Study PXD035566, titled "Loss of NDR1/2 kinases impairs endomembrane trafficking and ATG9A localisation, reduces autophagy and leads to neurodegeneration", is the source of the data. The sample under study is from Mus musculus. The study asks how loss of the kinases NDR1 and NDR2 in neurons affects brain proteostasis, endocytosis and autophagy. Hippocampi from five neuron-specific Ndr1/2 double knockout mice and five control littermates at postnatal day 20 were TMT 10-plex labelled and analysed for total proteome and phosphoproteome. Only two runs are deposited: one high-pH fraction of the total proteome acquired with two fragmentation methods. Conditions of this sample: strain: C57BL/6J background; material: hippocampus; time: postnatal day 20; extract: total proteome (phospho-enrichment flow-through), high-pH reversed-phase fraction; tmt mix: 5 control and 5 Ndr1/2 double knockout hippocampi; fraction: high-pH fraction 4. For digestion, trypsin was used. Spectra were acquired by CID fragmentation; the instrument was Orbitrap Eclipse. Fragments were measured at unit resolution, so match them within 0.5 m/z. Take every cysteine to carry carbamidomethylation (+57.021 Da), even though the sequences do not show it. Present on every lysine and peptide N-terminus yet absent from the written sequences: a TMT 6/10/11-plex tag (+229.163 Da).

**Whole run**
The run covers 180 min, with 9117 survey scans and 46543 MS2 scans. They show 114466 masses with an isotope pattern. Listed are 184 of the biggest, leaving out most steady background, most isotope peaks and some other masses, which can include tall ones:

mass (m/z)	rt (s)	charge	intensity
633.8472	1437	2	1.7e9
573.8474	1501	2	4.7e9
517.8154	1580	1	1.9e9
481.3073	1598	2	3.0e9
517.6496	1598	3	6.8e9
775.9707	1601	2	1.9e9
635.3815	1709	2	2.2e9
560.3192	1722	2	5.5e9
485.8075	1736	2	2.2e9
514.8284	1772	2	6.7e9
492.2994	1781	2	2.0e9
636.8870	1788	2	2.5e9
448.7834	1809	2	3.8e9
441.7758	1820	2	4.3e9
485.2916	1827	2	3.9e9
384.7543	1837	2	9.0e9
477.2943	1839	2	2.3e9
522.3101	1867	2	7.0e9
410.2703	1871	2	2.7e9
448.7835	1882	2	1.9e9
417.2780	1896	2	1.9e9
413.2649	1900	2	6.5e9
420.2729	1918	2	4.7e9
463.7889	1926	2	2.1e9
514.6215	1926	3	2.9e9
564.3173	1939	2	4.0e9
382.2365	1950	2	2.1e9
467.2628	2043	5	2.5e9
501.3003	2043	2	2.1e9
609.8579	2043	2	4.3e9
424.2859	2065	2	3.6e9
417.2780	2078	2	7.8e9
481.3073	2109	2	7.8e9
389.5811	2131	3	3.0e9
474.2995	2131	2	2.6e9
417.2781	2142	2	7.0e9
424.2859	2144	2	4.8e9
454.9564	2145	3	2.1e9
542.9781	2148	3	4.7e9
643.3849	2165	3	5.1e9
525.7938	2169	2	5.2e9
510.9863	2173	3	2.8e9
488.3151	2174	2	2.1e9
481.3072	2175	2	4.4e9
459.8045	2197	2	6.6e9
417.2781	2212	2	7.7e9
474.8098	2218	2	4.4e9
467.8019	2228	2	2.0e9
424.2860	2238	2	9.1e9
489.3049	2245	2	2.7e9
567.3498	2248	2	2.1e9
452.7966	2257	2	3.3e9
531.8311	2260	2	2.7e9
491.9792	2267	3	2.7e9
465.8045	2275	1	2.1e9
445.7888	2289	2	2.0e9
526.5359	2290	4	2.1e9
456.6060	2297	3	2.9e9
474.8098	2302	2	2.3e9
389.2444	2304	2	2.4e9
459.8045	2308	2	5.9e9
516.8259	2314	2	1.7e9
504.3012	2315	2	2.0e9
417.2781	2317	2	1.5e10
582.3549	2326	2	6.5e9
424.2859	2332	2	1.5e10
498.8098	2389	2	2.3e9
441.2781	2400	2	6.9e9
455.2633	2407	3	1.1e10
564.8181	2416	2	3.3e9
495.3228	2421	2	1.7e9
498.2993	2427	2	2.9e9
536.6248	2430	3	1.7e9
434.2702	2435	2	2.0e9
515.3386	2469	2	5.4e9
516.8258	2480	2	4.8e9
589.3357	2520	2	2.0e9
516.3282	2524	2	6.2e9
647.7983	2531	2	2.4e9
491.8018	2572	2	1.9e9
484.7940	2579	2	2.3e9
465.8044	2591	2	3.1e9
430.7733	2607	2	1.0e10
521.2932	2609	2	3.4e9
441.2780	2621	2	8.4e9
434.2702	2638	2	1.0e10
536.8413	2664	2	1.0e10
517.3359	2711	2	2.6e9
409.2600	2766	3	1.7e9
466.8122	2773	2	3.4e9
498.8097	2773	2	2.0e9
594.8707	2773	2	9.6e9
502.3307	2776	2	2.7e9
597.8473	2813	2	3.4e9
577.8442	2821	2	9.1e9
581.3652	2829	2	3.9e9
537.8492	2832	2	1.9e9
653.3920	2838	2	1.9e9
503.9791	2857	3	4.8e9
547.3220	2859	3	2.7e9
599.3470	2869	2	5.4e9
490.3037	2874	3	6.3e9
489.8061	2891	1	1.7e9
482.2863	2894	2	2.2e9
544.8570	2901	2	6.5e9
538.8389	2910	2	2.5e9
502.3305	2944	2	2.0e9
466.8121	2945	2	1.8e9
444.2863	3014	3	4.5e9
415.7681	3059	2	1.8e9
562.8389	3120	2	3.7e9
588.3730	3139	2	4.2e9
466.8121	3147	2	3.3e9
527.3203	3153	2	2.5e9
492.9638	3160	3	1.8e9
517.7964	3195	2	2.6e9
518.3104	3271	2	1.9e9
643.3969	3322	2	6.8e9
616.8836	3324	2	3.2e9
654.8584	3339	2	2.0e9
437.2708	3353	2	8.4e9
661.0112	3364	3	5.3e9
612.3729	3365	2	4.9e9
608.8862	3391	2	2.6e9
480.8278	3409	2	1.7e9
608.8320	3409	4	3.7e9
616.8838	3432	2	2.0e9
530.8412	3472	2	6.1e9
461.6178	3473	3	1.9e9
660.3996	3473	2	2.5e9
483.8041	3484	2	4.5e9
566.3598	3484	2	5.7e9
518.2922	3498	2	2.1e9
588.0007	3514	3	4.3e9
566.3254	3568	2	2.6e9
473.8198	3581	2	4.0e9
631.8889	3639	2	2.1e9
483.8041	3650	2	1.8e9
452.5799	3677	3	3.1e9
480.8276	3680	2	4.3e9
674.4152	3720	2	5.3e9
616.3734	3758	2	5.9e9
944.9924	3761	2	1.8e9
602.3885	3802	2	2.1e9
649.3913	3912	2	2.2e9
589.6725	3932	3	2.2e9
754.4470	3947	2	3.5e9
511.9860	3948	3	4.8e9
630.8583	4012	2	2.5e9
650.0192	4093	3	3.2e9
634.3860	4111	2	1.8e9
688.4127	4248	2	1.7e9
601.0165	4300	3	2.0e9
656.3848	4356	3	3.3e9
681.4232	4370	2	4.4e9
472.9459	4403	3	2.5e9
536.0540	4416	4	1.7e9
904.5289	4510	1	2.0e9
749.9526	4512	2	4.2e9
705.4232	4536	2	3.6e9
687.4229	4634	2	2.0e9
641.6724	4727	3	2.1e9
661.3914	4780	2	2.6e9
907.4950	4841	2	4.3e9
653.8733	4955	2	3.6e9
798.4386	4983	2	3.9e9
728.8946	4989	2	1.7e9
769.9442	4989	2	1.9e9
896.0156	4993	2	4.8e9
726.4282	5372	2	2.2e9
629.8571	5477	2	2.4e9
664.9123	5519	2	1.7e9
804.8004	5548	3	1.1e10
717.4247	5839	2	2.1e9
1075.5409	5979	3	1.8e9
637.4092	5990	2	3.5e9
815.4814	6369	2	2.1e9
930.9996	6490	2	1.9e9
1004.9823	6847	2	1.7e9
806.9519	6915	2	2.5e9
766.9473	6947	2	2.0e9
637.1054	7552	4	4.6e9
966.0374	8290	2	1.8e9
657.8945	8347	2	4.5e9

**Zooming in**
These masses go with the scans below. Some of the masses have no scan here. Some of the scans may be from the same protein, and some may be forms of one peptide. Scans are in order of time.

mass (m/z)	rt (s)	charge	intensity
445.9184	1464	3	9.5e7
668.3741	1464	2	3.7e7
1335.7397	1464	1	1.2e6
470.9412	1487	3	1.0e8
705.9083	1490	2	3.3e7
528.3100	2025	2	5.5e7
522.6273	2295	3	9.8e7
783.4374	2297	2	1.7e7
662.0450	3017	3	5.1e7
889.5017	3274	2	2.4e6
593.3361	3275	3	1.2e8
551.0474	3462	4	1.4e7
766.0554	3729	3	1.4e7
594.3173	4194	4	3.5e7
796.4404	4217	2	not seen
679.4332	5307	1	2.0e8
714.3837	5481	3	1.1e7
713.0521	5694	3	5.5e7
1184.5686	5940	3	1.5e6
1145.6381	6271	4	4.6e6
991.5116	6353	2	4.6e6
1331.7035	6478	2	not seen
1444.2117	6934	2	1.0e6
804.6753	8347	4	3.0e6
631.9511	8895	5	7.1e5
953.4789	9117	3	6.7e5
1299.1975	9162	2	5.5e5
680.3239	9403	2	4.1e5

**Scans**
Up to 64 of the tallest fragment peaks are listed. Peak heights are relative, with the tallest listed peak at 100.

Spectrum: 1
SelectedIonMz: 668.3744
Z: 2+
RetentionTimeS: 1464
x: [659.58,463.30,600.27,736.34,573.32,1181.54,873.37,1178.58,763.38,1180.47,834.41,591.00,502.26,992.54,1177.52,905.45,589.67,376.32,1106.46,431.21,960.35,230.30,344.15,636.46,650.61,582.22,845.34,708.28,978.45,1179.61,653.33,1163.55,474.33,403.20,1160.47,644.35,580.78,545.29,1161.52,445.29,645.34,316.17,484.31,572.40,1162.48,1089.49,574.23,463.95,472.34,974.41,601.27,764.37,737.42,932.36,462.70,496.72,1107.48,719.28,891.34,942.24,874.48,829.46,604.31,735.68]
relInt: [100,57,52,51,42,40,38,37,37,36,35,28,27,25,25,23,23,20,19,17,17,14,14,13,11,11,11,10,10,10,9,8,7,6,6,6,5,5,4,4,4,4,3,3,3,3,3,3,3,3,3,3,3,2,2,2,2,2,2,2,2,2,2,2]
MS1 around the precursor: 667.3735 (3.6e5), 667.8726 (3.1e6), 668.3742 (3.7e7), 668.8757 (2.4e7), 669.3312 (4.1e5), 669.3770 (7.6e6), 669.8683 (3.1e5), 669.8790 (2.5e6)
Leading candidate: NSAAYHSK, probability 99%
Interpreted peaks:
a1	316.17
b1	344.15
y1	376.32
a2	403.20
b2	431.21
y2-H2O	445.29
y2	463.30
a3	474.33
b3-H2O	484.31
y7^2	496.72
b3	502.26
a4	545.29
b4	573.32
b4 13C	574.23
y3-H2O	582.22
y3	600.27
y3 13C	601.27
precursor-H2O^2	659.58
b5-NH3	719.28
b5	736.34
b5 13C	737.42
y4	763.38
y4 13C	764.37
y5	834.41
b6	873.37
b6 13C	874.48
y6	905.45
a7	932.36
b7	960.35
y7-H2O	974.41
y7	992.54

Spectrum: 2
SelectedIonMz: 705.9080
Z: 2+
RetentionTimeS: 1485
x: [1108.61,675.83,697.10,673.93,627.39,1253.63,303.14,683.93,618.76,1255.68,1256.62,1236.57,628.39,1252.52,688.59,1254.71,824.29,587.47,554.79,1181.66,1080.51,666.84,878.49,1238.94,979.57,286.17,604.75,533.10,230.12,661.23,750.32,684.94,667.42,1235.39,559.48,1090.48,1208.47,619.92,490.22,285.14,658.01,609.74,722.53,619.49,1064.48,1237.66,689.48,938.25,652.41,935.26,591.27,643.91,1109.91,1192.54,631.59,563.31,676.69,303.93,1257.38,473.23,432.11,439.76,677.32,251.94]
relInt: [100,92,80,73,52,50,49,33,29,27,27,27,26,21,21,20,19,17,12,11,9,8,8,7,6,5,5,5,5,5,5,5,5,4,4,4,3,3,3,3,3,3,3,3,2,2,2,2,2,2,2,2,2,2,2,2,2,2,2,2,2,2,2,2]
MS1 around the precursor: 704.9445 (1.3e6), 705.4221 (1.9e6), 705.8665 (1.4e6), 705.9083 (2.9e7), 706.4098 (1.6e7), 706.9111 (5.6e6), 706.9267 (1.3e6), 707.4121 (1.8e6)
Leading candidate: KYQTEQR, probability 99%
Interpreted peaks:
y2-H2O	285.14
y2-NH3	286.17
y2	303.14
y3	432.11
y4	533.10
b5^2	554.79
a1	559.48
b1	587.47
b6^2	618.76
y5	661.23
precursor-H2O^2	697.10
a2	722.53
b2	750.32
y6	824.29
b3	878.49
b4	979.57
b5	1108.61
b6	1236.57
b6 13C	1237.66

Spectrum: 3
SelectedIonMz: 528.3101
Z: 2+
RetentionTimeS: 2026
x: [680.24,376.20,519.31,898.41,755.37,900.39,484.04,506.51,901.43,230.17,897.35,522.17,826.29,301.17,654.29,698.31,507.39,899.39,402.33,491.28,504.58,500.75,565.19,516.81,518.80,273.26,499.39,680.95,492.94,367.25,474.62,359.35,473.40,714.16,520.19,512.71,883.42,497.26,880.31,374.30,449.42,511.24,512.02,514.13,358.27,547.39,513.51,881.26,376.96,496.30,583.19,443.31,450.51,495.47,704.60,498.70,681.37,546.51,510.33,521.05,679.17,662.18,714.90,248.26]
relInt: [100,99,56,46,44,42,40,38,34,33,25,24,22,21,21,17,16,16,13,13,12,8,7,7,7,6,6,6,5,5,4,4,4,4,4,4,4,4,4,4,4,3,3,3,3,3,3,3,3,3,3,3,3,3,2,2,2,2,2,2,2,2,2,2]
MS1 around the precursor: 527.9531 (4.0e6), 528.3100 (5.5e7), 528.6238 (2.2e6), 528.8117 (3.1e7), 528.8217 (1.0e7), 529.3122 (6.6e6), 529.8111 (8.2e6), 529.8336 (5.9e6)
Leading candidate: unidentified

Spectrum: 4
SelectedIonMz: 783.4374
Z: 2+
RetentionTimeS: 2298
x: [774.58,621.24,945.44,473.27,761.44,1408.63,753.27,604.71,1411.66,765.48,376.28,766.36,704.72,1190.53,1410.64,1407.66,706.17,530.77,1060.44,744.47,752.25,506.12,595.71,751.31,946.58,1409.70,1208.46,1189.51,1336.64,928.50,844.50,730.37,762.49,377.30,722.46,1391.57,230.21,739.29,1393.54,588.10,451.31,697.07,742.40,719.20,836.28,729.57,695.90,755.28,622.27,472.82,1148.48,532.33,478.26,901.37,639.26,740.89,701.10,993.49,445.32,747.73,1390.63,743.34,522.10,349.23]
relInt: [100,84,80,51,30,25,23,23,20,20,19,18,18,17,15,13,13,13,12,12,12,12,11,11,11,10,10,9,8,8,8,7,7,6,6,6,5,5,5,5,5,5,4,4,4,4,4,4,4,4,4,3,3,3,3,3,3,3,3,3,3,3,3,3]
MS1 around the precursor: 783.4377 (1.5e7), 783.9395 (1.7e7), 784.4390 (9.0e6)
Leading candidate: FEDTGGPTRK, probability 99%
Interpreted peaks:
a1	349.23
y1	376.28
y7^2	473.27
a2	478.26
b2	506.12
y8^2	530.77
y2	532.33
b9^2 or y9^2	595.71
b3	621.24
b3 13C	622.27
b4	722.46
y4	730.37
a5	751.31
b5-H2O	761.44
b5-H2O 13C	762.49
precursor-H2O^2	774.58
b6	836.28
y6	844.50
y7-NH3	928.50
y7	945.44
y7 13C	946.58
y8	1060.44
y9	1189.51
b9	1190.53

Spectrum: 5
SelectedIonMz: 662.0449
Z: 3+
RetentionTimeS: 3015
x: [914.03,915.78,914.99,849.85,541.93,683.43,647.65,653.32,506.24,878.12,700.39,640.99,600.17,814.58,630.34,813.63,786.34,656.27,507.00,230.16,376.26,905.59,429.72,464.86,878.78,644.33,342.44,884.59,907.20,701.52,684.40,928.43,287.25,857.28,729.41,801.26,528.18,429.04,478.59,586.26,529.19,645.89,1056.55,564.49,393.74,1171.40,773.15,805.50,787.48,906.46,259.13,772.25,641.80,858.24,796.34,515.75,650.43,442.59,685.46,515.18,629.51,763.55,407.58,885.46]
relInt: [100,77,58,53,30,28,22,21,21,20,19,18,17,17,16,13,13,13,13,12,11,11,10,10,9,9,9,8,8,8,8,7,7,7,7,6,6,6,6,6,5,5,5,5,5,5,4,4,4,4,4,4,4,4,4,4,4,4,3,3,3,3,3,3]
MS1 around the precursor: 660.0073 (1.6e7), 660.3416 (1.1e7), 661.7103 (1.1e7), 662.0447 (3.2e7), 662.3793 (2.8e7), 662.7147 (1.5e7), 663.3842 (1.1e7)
Leading candidate: GPGSEEAATAALPARK, probability 99%
Interpreted peaks:
a1	259.13
b1	287.25
y1	376.26
b8^2	464.86
b9-H2O^2	506.24
b4	528.18
b10-H2O^2	541.93
y9^2	564.49
y10^2	600.17
precursor-H2O^3	656.27
y4-NH3	683.43
y4-NH3 13C	684.40
y4	700.39
y4 13C	701.52
b6	786.34
b6 13C	787.48
y14^2	801.26
y5	813.63
y15^2	849.85
b7	857.28
b7 13C	858.24
y6	884.59
y6 13C	885.46
b8	928.43
y8	1056.55
b11	1171.40

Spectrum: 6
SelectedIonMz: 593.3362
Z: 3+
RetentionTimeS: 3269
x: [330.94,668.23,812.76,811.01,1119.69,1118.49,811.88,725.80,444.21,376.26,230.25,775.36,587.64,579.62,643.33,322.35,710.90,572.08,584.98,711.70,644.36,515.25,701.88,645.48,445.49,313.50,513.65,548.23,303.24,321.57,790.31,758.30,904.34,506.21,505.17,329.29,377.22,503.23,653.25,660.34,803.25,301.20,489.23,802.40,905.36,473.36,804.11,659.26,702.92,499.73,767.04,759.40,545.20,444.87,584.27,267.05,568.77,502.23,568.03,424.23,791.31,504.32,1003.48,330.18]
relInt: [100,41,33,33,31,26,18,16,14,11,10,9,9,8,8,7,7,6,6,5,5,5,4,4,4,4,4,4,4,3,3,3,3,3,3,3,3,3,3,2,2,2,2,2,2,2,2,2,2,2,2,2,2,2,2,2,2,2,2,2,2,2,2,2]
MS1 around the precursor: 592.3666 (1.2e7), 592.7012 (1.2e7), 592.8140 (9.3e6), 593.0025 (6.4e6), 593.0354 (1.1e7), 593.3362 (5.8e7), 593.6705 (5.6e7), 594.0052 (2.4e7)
Leading candidate: VDAQFGGVDQRK, probability 99%
Interpreted peaks:
a1	301.20
b1	329.29
y3^2	330.94
y1	376.26
y1 13C	377.22
b2	444.21
b3	515.25
precursor-H2O^3	587.64
y3	660.34
y10^2	668.23
b11^2	701.88
y11^2	725.80
y4	775.36
b5	790.31
b5 13C	791.31
b7	904.34
b7 13C	905.36
b8	1003.48
b9	1118.49

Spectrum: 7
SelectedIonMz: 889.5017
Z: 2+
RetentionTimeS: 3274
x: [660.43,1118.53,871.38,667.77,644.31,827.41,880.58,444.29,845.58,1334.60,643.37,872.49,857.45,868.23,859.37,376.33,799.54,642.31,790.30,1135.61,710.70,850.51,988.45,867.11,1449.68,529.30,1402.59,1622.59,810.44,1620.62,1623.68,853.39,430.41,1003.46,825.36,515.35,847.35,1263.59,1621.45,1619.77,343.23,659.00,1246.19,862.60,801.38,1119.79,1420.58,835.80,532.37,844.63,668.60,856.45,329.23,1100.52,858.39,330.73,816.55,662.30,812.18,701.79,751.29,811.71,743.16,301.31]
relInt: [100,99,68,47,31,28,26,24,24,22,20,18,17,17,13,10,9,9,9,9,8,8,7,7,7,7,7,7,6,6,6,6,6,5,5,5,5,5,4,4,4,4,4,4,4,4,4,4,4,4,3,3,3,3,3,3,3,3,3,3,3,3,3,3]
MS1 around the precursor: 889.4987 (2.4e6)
The same neutral mass as scan 6, at another charge and at about the same time. Recurring here: scan 6's b1, b2, b5, b8, b9, y1, y3 and y10^2.
Leading candidate: VDAQFGGVDQRK, probability 99%
Interpreted peaks:
a1	301.31
b1	329.23
y1	376.33
b2	444.29
y2	532.37
y3-H2O	642.31
b4	643.37
y3	660.43
y10^2	667.77
b5	790.30
b6	847.35
y5-H2O	856.45
y5-NH3	857.45
y5-NH3 13C	858.39
precursor-H2O^2	880.58
y7	988.45
b8	1003.46
b9-H2O	1100.52
b9	1118.53
y8	1135.61
y9	1263.59
y10	1334.60
b11	1402.59
y11	1449.68

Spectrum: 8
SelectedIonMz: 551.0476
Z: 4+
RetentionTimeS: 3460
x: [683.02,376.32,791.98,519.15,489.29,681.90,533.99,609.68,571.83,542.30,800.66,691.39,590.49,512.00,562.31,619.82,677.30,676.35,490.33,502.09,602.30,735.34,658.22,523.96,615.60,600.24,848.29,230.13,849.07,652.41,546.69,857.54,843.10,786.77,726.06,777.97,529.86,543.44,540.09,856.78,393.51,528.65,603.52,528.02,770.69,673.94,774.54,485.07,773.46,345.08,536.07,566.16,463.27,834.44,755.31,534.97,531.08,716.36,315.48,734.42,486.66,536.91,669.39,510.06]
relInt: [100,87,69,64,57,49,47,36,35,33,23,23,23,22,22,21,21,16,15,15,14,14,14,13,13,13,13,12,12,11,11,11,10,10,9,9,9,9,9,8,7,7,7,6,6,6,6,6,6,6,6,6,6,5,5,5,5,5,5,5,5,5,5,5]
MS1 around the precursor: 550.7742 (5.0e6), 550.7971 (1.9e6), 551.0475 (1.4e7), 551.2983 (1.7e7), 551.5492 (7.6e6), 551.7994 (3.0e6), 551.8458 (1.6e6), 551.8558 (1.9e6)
Leading candidate: DRENYDRGYSNLLK, probability 99%
Interpreted peaks:
b1	345.08
y1	376.32
y2	489.29
y2 13C	490.33
b6^2 or y7^2	512.00
b11^3	533.99
precursor-H2O^4	546.69
b12^3	571.83
y8^2	590.49
y3 or a3	602.30
y13^3	619.82
y11^2	786.77
b11^2	800.66
b12^2	856.78

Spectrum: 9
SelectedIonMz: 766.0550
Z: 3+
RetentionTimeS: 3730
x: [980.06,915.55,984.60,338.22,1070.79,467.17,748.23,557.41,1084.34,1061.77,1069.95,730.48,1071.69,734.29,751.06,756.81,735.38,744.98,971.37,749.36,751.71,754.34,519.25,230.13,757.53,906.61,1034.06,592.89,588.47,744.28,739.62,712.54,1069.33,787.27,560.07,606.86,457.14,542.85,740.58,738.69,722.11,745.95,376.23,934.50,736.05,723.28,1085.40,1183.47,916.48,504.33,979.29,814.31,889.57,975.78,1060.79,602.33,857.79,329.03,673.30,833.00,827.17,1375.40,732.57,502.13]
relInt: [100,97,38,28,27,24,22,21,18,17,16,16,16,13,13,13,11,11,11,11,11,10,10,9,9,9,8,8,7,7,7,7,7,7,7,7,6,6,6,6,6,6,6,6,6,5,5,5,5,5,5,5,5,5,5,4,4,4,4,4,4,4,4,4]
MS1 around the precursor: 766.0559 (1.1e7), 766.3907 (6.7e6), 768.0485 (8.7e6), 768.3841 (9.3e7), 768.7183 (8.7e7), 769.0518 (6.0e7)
Leading candidate: VTATANLGRVPCGTSDEYR, probability 99%
Interpreted peaks:
b1	329.03
y2	338.22
y3	467.17
y9^2	542.85
b9^2	557.41
b4	602.33
b10^2	606.86
b5	673.30
b6	787.27
b14^2	814.31
y7	827.17
b16-H2O^2	906.61
b16^2	915.55
b17-H2O^2 or b17-NH3^2	971.37
b17^2	980.06
y18^2	984.60
b18^2	1061.77
y9	1084.34
y9 13C	1085.40
y10	1183.47

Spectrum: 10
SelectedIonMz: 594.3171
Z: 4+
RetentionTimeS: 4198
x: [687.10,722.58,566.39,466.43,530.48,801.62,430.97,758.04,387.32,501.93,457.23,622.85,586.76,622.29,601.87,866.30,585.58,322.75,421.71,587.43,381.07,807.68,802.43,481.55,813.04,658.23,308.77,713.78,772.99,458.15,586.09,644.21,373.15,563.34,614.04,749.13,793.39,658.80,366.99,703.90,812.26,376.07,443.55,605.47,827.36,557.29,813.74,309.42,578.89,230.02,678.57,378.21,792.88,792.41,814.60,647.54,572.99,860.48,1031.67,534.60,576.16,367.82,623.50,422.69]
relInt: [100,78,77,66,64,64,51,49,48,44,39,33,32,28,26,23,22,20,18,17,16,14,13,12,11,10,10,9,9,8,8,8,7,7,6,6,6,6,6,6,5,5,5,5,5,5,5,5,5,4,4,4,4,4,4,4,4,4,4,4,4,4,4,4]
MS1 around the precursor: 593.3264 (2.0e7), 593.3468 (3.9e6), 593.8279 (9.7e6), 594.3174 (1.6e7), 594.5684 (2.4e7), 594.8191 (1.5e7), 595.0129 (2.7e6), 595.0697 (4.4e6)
Leading candidate: HNYESAAEAIQAVRDNK, probability 99%
Interpreted peaks:
b3^2	322.75
b4^2	387.32
b5^2 or y5^2	430.97
b6^2 or y6^2	466.43
b7^2	501.93
y7^2	530.48
b8^2	566.39
y8^2	586.76
b9^2	601.87
y3	605.47
y9^2	622.85
b3	644.21
b10^2	658.23
y10^2	687.10
y11^2 or b11^2	722.58
y12^2 or b12^2	758.04
y13^2	801.62
b13^2	807.68
y14^2	866.30

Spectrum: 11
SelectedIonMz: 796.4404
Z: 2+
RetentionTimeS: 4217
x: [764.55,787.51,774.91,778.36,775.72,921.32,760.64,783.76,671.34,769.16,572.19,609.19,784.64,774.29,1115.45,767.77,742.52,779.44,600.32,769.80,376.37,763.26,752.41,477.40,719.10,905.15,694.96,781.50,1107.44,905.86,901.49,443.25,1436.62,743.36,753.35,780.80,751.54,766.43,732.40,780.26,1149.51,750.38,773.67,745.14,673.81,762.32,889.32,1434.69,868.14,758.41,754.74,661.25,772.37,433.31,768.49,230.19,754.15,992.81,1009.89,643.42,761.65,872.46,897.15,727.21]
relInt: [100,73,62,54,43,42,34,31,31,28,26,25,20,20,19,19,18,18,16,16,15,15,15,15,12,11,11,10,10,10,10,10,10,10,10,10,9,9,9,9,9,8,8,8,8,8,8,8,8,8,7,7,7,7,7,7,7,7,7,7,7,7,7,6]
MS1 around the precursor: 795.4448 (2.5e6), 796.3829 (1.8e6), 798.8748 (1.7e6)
Leading candidate: NVEVPEW[Dioxidation]TK, probability 90%
Interpreted peaks:
y1	376.37
b2	443.25
y2	477.40
b3	572.19
a4	643.42
b4	671.34
b5-H2O	750.38
b5	768.49
precursor-H2O^2	787.51
y5	921.32
b7	1115.45
y7	1149.51

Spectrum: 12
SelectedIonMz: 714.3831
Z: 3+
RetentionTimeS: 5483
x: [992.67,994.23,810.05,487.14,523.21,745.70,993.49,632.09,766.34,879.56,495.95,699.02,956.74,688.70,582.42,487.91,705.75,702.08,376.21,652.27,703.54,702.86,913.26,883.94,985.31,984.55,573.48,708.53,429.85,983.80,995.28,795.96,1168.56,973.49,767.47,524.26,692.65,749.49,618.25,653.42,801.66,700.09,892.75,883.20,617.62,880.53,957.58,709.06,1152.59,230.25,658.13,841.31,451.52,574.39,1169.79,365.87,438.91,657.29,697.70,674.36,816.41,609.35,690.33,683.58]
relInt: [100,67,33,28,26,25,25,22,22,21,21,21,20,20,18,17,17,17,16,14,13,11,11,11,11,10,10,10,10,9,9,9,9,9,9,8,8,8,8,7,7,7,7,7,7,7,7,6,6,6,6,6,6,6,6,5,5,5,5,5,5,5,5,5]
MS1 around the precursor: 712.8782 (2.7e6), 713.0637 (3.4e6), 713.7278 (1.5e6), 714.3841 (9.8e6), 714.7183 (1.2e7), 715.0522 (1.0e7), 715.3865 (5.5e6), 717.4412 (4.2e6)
Leading candidate: SQQERDW[Trp->Kynurenin]VLNEFK, probability 90%
Interpreted peaks:
y1	376.21
b5^2	429.85
b6^2	487.14
y2	523.21
y2 13C	524.26
b7-H2O^2 or b3	573.48
b7^2	582.42
b8^2	632.09
y3	652.27
y3 13C	653.42
b9^2	688.70
precursor-H2O^3	708.53
b10^2	745.70
y4	766.34
y4 13C	767.47
b11^2	810.05
b5-NH3	841.31
y5	879.56
y5 13C	880.53
b12^2	883.94
y12^2	913.26
b6	973.49
y7	1168.56

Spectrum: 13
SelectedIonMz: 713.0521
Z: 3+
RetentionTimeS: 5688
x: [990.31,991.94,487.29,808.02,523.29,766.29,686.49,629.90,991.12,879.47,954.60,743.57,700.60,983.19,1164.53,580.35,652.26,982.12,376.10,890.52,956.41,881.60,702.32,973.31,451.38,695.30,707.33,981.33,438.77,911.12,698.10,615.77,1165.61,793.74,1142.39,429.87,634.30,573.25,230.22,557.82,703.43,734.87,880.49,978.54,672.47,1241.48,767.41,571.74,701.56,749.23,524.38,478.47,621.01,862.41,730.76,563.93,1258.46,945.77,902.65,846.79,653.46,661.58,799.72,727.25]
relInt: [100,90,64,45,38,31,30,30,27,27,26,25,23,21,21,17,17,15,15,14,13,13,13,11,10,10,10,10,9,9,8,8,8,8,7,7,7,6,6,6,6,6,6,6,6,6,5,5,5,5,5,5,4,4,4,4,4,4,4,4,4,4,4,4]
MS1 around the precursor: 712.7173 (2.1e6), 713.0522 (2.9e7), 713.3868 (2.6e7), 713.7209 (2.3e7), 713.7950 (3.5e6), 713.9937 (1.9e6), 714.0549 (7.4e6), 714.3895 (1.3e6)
Against scan 12, this peptide measures about 3.99 Da lighter. Shared peaks include that scan's b5^2, b6, b6^2, y1, y2, y3, y4 and y5. Shifted by that mass, divided by the ion's charge: scan 12's b7^2 to 580.35, b8^2 to 629.90, b9^2 to 686.49, b10^2 to 743.57, b11^2 to 808.02.
Leading candidate: SQQERDWVLNEFK, probability 99%
Interpreted peaks:
y1	376.10
b5^2	429.87
b6^2	487.29
y2	523.29
y2 13C	524.38
b3	573.25
b7^2	580.35
b8^2	629.90
y3-H2O	634.30
y3	652.26
y3 13C	653.46
b9^2	686.49
b4	702.32
b4 13C	703.43
precursor-H2O^3	707.33
b10^2	743.57
y4-NH3	749.23
y4	766.29
y4 13C	767.41
b11^2	808.02
y11^2	846.79
y5-NH3	862.41
y5	879.47
y5 13C	880.49
b12^2	881.60
y12^2	911.12
b6	973.31
y6	978.54
b7-NH3	1142.39
y7	1164.53
y7 13C	1165.61
b8-NH3	1241.48
b8	1258.46

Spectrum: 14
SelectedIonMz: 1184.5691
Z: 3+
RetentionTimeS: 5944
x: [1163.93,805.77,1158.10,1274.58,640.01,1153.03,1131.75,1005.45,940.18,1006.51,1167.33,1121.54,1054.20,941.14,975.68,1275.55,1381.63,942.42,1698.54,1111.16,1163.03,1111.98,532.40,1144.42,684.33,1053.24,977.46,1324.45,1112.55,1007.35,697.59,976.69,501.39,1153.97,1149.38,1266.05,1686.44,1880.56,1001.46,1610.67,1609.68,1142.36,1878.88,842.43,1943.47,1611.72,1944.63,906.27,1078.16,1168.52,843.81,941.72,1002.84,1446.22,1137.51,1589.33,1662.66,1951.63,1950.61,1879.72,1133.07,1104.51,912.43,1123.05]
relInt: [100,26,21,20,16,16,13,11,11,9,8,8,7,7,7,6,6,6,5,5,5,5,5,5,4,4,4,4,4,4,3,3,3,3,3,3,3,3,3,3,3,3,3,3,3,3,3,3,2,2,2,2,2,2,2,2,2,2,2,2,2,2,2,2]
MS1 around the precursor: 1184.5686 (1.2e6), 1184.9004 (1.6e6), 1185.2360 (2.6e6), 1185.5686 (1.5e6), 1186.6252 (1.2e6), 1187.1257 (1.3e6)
Leading candidate: M[Oxidation]SAQENVPVMNGVAGPDSEDYNPWADRK, probability 90%
Interpreted peaks:
y6^2	501.39
y2	532.40
y8^2	640.01
y9^2	697.59
y11^2	805.77
b6	906.27
y14^2	940.18
y15^2	975.68
y6	1001.46
b7	1005.45
b7 13C	1006.51
b20^2	1137.51
y19-H2O^2	1167.33
y21^2	1274.58
y11	1609.68
y11 13C	1610.67
y14	1878.88
y14 13C	1879.72

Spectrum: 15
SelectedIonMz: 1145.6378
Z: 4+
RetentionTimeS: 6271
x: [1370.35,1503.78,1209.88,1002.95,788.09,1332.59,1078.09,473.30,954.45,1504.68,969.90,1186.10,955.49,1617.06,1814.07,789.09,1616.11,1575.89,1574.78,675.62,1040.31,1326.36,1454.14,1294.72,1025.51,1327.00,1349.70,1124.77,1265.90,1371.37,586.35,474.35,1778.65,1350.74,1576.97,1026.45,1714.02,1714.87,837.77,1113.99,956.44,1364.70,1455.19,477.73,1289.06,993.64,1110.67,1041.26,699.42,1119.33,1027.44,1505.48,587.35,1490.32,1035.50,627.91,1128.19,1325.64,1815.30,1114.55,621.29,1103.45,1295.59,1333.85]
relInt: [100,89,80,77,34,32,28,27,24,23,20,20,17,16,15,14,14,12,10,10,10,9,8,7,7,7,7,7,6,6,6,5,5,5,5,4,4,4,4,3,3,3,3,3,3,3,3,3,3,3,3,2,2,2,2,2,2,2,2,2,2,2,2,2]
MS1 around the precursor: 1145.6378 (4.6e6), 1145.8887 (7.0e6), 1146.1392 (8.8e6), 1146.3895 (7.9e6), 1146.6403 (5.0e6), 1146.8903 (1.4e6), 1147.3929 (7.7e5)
Leading candidate: DREAKPVPQEQQTLPSVSAEQEVPQPVQAPASLLPK, probability 90%
Interpreted peaks:
y2	473.30
y2 13C	474.35
y7^2	477.73
y3	586.35
y3 13C	587.35
b7^2	627.91
y11^2	675.62
y4	699.42
y13^2	788.09
y7	954.45
y7 13C	955.49
b23^3	1002.95
y8	1025.51
y8 13C	1026.45
b14^2 or b5-H2O	1040.31
y11	1349.70
y11 13C	1350.74
b23^2	1503.78
y13	1574.78
y13 13C	1575.89
b25^2	1616.11
b27^2	1714.02

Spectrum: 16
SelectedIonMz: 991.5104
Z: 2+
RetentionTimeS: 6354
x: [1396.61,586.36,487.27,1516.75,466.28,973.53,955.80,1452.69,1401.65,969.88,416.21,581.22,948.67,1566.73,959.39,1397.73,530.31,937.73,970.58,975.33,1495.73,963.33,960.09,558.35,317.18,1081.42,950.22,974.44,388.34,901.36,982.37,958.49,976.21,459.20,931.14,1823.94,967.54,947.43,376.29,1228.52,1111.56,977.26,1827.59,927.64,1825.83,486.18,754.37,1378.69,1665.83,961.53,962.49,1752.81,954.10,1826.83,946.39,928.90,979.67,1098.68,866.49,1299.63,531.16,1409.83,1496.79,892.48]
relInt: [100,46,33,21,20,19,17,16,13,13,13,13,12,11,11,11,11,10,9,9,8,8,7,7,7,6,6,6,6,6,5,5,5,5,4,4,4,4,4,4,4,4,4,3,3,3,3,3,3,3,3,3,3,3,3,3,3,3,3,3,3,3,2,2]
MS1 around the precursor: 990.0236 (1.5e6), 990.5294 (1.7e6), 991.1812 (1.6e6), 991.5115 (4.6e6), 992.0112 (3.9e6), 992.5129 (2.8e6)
Leading candidate: SVAVPAFSQGLDDYGAR, probability 99%
Interpreted peaks:
b1	317.18
a2	388.34
b2	416.21
a3	459.20
y4	466.28
b3	487.27
a4	558.35
y5	581.22
b4	586.36
b6	754.37
y8	866.49
b7	901.36
b8-H2O	970.58
y10	1081.42
b9-H2O	1098.68
y11	1228.52
y12	1299.63
y13-H2O	1378.69
y13	1396.61
y13 13C	1397.73
b12	1401.65
y14	1495.73
y14 13C	1496.79
b13	1516.75
y15	1566.73
y16	1665.83

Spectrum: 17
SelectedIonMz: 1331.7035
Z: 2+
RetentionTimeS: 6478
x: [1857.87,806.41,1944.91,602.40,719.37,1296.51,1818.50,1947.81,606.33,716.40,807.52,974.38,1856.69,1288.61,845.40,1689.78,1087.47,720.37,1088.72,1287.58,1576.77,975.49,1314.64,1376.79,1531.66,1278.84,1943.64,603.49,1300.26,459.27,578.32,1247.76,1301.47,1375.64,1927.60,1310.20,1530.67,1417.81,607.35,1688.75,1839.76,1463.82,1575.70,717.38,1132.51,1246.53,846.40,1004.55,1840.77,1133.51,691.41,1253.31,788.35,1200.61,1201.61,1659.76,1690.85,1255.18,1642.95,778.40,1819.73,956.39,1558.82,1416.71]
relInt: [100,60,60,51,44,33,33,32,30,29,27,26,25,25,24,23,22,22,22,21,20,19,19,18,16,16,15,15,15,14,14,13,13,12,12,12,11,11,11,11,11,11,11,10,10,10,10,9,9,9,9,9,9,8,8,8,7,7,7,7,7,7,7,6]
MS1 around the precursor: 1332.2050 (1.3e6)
Leading candidate: TQFLSPTQNESLLEENPEK, probability 99%
Interpreted peaks:
b2	459.27
a3	578.32
y3	602.40
y3 13C	603.49
b3	606.33
b3 13C	607.35
a4	691.41
y4	716.40
y4 13C	717.38
b4	719.37
b4 13C	720.37
a5	778.40
b5-H2O	788.35
b5	806.41
b5 13C	807.52
y5	845.40
y5 13C	846.40
y6-H2O	956.39
y6	974.38
y6 13C	975.49
b7	1004.55
y7	1087.47
b8	1132.51
y8	1200.61
b9	1246.53
y9	1287.58
b10	1375.64
y10	1416.71
y11	1530.67
b12-NH3	1558.82
b12	1575.70
b13	1688.75
y14	1856.69

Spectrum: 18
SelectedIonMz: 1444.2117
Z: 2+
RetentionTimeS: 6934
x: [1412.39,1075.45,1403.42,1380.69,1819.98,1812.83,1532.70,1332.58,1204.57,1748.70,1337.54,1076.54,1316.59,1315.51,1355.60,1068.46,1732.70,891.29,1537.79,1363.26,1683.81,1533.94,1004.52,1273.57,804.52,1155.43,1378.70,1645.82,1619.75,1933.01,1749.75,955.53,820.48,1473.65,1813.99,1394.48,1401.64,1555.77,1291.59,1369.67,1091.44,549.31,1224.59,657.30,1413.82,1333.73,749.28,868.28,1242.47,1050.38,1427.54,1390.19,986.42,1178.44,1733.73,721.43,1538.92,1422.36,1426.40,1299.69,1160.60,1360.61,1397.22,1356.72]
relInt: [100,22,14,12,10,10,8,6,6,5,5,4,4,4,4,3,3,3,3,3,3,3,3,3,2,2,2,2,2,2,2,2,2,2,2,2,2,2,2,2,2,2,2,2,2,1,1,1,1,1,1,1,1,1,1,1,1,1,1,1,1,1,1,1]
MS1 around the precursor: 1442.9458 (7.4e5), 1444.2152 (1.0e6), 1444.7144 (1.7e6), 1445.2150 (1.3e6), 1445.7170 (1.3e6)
Leading candidate: SQM[Oxidation]EFSISSLSIQEPSAATVTSDAR, probability 99%
Interpreted peaks:
y7	749.28
y8	820.48
y9	891.29
b6	955.53
b7	1068.46
y11	1075.45
y11 13C	1076.54
b8	1155.43
y12	1204.57
y13-NH3	1315.51
y13	1332.58
y13 13C	1333.73
b10-H2O	1337.54
b10	1355.60
b10 13C	1356.72
y15	1532.70
b12-H2O	1537.79
b12-H2O 13C	1538.92
b12	1555.77
y16	1645.82
b13	1683.81
y17	1732.70
y17 13C	1733.73
b14	1812.83
b14 13C	1813.99
y18	1819.98
y19	1933.01

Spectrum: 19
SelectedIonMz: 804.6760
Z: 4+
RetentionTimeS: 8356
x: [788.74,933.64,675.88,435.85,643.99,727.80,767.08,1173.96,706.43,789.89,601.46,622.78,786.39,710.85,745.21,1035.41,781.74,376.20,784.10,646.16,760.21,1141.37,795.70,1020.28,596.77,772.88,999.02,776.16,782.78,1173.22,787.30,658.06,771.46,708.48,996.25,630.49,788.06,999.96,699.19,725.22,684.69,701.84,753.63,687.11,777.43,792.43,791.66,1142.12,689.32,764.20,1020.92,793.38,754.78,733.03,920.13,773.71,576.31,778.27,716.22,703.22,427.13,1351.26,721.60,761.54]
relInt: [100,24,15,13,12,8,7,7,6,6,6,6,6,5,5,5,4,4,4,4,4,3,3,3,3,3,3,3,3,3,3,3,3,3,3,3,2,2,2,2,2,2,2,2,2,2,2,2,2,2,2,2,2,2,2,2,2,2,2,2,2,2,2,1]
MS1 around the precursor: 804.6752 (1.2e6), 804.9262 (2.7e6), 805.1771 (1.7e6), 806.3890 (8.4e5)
Leading candidate: TTYLVLDEADRMLDM[Oxidation]GFEPQIRK, probability 90%; or TTYLVLDEADRM[Oxidation]LDMGFEPQIRK, probability 5%
Same sequence; the site is what is uncertain.
Interpreted peaks, assuming the first:
y1	376.20
y5^2	435.85
y9^2 or b10^2	675.88
b4	708.48
b14^2 or y13^2	933.64

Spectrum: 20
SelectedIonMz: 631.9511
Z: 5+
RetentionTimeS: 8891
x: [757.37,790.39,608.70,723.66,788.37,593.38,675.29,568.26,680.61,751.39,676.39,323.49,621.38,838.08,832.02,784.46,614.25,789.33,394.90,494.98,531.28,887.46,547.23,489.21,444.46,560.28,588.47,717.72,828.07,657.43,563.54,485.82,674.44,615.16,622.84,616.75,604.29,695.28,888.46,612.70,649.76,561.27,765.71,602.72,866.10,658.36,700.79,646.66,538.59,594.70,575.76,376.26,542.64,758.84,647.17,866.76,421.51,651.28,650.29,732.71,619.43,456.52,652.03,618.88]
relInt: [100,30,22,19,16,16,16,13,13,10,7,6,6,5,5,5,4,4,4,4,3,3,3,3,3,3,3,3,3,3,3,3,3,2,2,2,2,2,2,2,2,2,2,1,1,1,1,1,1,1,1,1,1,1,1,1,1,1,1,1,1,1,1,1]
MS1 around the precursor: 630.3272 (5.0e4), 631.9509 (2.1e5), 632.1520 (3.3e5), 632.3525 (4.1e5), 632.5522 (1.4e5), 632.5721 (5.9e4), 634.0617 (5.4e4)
Leading candidate: TSAADLVTETDHRVEDLIVSELRK, probability 99%
Interpreted peaks:
b3	489.21
b4	560.28
y13^3	608.70
b5	675.29
b5 13C	676.39
y15^3	680.61
y16^3	723.66
y17-H2O^3 or y17-NH3^3	751.39
y17^3	757.37
b6	788.37
b6 13C	789.33
y18^3	790.39
b7	887.46
b7 13C	888.46

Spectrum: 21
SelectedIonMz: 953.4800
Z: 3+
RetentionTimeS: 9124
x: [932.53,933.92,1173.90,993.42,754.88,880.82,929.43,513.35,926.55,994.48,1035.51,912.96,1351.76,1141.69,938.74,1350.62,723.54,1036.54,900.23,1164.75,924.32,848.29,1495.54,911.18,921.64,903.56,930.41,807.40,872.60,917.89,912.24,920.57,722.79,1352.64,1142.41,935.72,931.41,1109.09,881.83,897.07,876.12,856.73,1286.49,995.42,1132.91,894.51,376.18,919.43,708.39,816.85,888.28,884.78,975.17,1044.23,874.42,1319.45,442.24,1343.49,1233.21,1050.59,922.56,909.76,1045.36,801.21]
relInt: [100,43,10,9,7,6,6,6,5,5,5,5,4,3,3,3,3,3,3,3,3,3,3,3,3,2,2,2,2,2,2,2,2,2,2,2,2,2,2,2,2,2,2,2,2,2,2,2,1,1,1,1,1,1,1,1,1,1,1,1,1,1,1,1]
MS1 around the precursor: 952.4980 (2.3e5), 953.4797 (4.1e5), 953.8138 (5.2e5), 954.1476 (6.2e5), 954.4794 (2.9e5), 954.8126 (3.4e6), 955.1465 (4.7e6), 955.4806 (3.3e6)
Leading candidate: TTYLVLDEADRMLDM[Oxidation]GFEPQIR, probability 99%
Interpreted peaks:
y4	513.35
y12^2	754.88
b5	807.40
b6	920.57
b14^2	933.92
y8	993.42
y8 13C	994.48
b18^2	1173.90
b10	1350.62

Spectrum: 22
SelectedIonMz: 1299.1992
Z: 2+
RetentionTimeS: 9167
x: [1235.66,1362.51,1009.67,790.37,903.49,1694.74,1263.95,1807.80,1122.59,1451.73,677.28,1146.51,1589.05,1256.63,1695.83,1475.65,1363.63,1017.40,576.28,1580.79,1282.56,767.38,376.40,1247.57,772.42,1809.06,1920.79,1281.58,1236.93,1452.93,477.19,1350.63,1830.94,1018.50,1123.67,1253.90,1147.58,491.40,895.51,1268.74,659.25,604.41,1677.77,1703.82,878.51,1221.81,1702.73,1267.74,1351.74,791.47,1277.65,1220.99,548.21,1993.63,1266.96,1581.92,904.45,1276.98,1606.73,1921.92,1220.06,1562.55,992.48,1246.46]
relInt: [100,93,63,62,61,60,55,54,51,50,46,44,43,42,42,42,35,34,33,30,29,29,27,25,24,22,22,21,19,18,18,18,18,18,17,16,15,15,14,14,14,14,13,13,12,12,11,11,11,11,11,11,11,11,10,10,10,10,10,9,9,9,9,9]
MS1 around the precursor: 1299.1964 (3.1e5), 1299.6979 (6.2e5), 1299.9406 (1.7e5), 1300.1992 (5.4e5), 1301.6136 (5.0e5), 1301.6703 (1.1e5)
Leading candidate: CSVTLLNETDILNQYLDK, probability 99%
Interpreted peaks:
y1	376.40
b2	477.19
y2	491.40
a3	548.21
b3	576.28
y3	604.41
b4-H2O	659.25
b4	677.28
y4	767.38
b5-H2O	772.42
b5	790.37
b5 13C	791.47
y5-NH3	878.51
y5	895.51
b6	903.49
y6-NH3	992.48
y6	1009.67
b7	1017.40
b7 13C	1018.50
y7	1122.59
y7 13C	1123.67
b8	1146.51
b8 13C	1147.58
y8	1235.66
b9	1247.57
y9	1350.63
y9 13C	1351.74
b10	1362.51
b10 13C	1363.63
y10	1451.73
b11	1475.65
y11	1580.79
y11 13C	1581.92
y12-NH3	1677.77
y12	1694.74
y12 13C	1695.83
b13	1702.73
b13 13C	1703.82
y13	1807.80
b14	1830.94

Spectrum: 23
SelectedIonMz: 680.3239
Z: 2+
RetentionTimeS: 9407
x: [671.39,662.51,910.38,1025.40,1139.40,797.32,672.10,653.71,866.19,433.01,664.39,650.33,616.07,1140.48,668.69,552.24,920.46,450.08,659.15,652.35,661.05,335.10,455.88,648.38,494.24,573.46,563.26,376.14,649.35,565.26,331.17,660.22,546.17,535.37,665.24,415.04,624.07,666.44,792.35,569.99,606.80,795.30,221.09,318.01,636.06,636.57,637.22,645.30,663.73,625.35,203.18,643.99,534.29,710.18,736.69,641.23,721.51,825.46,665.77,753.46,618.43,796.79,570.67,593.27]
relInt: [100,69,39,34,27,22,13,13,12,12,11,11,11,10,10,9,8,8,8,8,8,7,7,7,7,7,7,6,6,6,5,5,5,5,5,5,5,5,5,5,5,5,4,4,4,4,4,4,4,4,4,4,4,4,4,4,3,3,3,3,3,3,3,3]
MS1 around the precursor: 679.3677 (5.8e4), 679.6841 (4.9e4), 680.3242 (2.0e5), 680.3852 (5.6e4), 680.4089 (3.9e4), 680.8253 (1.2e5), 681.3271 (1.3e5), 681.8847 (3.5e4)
Leading candidate: TGFDFLDNW[Oxidation], probability 90%
Interpreted peaks:
y1	221.09
y2-NH3	318.01
b1	331.17
y2	335.10
y3-NH3	433.01
y3	450.08
b3	535.37
y4-NH3	546.17
y4	563.26
b4	650.33
precursor-H2O^2	671.39
precursor-NH3^2	672.10
y5	710.18
b5	797.32
b6	910.38
b7	1025.40
b8	1139.40
b8 13C	1140.48

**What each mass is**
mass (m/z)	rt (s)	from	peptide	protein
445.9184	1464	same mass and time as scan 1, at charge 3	NSAAYHSK	Baiap2
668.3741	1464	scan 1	NSAAYHSK	Baiap2
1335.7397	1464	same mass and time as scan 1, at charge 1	NSAAYHSK	Baiap2
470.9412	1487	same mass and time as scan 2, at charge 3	KYQTEQR	Baiap2
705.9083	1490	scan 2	KYQTEQR	Baiap2
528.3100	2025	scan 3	unassigned	-
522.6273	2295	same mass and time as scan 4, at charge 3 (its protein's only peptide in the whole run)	FEDTGGPTRK	Pgbd5 (rests on one peptide)
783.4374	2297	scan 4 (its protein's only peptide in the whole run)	FEDTGGPTRK	Pgbd5 (rests on one peptide)
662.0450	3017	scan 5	GPGSEEAATAALPARK	Ap3b2
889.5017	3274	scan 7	VDAQFGGVDQRK	Yars1
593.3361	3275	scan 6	VDAQFGGVDQRK	Yars1
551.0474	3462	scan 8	DRENYDRGYSNLLK	Ddx5
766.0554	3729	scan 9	VTATANLGRVPCGTSDEYR	Ap3b2
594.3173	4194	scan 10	HNYESAAEAIQAVRDNK	Grin1
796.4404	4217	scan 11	NVEVPEW[Dioxidation]TK	Ap3b2
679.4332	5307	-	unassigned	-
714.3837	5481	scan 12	SQQERDW[Trp->Kynurenin]VLNEFK	Ddx5
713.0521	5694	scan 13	SQQERDWVLNEFK	Ddx5
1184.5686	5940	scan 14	M[Oxidation]SAQENVPVMNGVAGPDSEDYNPWADRK	Baiap2
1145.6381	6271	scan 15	DREAKPVPQEQQTLPSVSAEQEVPQPVQAPASLLPK	Uncharacterized protein C1orf198 homolog (Q8C3W1)
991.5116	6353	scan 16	SVAVPAFSQGLDDYGAR	Baiap2
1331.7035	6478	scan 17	TQFLSPTQNESLLEENPEK	Ap3b2
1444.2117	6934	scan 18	SQM[Oxidation]EFSISSLSIQEPSAATVTSDAR	Uncharacterized protein C1orf198 homolog (Q8C3W1)
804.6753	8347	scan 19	TTYLVLDEADRMLDM[Oxidation]GFEPQIRK (site uncertain)	Ddx5
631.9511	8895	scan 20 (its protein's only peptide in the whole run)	TSAADLVTETDHRVEDLIVSELRK	Impa2 (rests on one peptide)
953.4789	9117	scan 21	TTYLVLDEADRMLDM[Oxidation]GFEPQIR	Ddx5
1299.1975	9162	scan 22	CSVTLLNETDILNQYLDK	Mta2
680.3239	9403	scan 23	TGFDFLDNW[Oxidation]	Uncharacterized protein C1orf198 homolog (Q8C3W1)

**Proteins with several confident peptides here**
- Scans 1, 2, 14 and 16: 4 peptides of BAR/IMD domain-containing adapter protein 2 (Baiap2, Q8BKX1). These scans cover residues 122-128, 207-214, 291-318 and 493-509 of its 535 residues.
- Scans 5, 9, 11 and 17: 4 peptides of AP-3 complex subunit beta-2 (Ap3b2, Q9JME5). These scans cover residues 249-267, 279-294, 655-663 and 1015-1033 of its 1082 residues.
- Scans 8, 12, 13, 19 and 21: 4 peptides of Probable ATP-dependent RNA helicase DDX5 (Ddx5, Q61656). These scans cover residues 242-264, 376-388 and 510-523 of its 614 residues.
- Scans 15, 18 and 23: 3 peptides of Uncharacterized protein C1orf198 homolog (Q8C3W1). These scans cover residues 130-154, 237-272 and 314-322 of its 322 residues.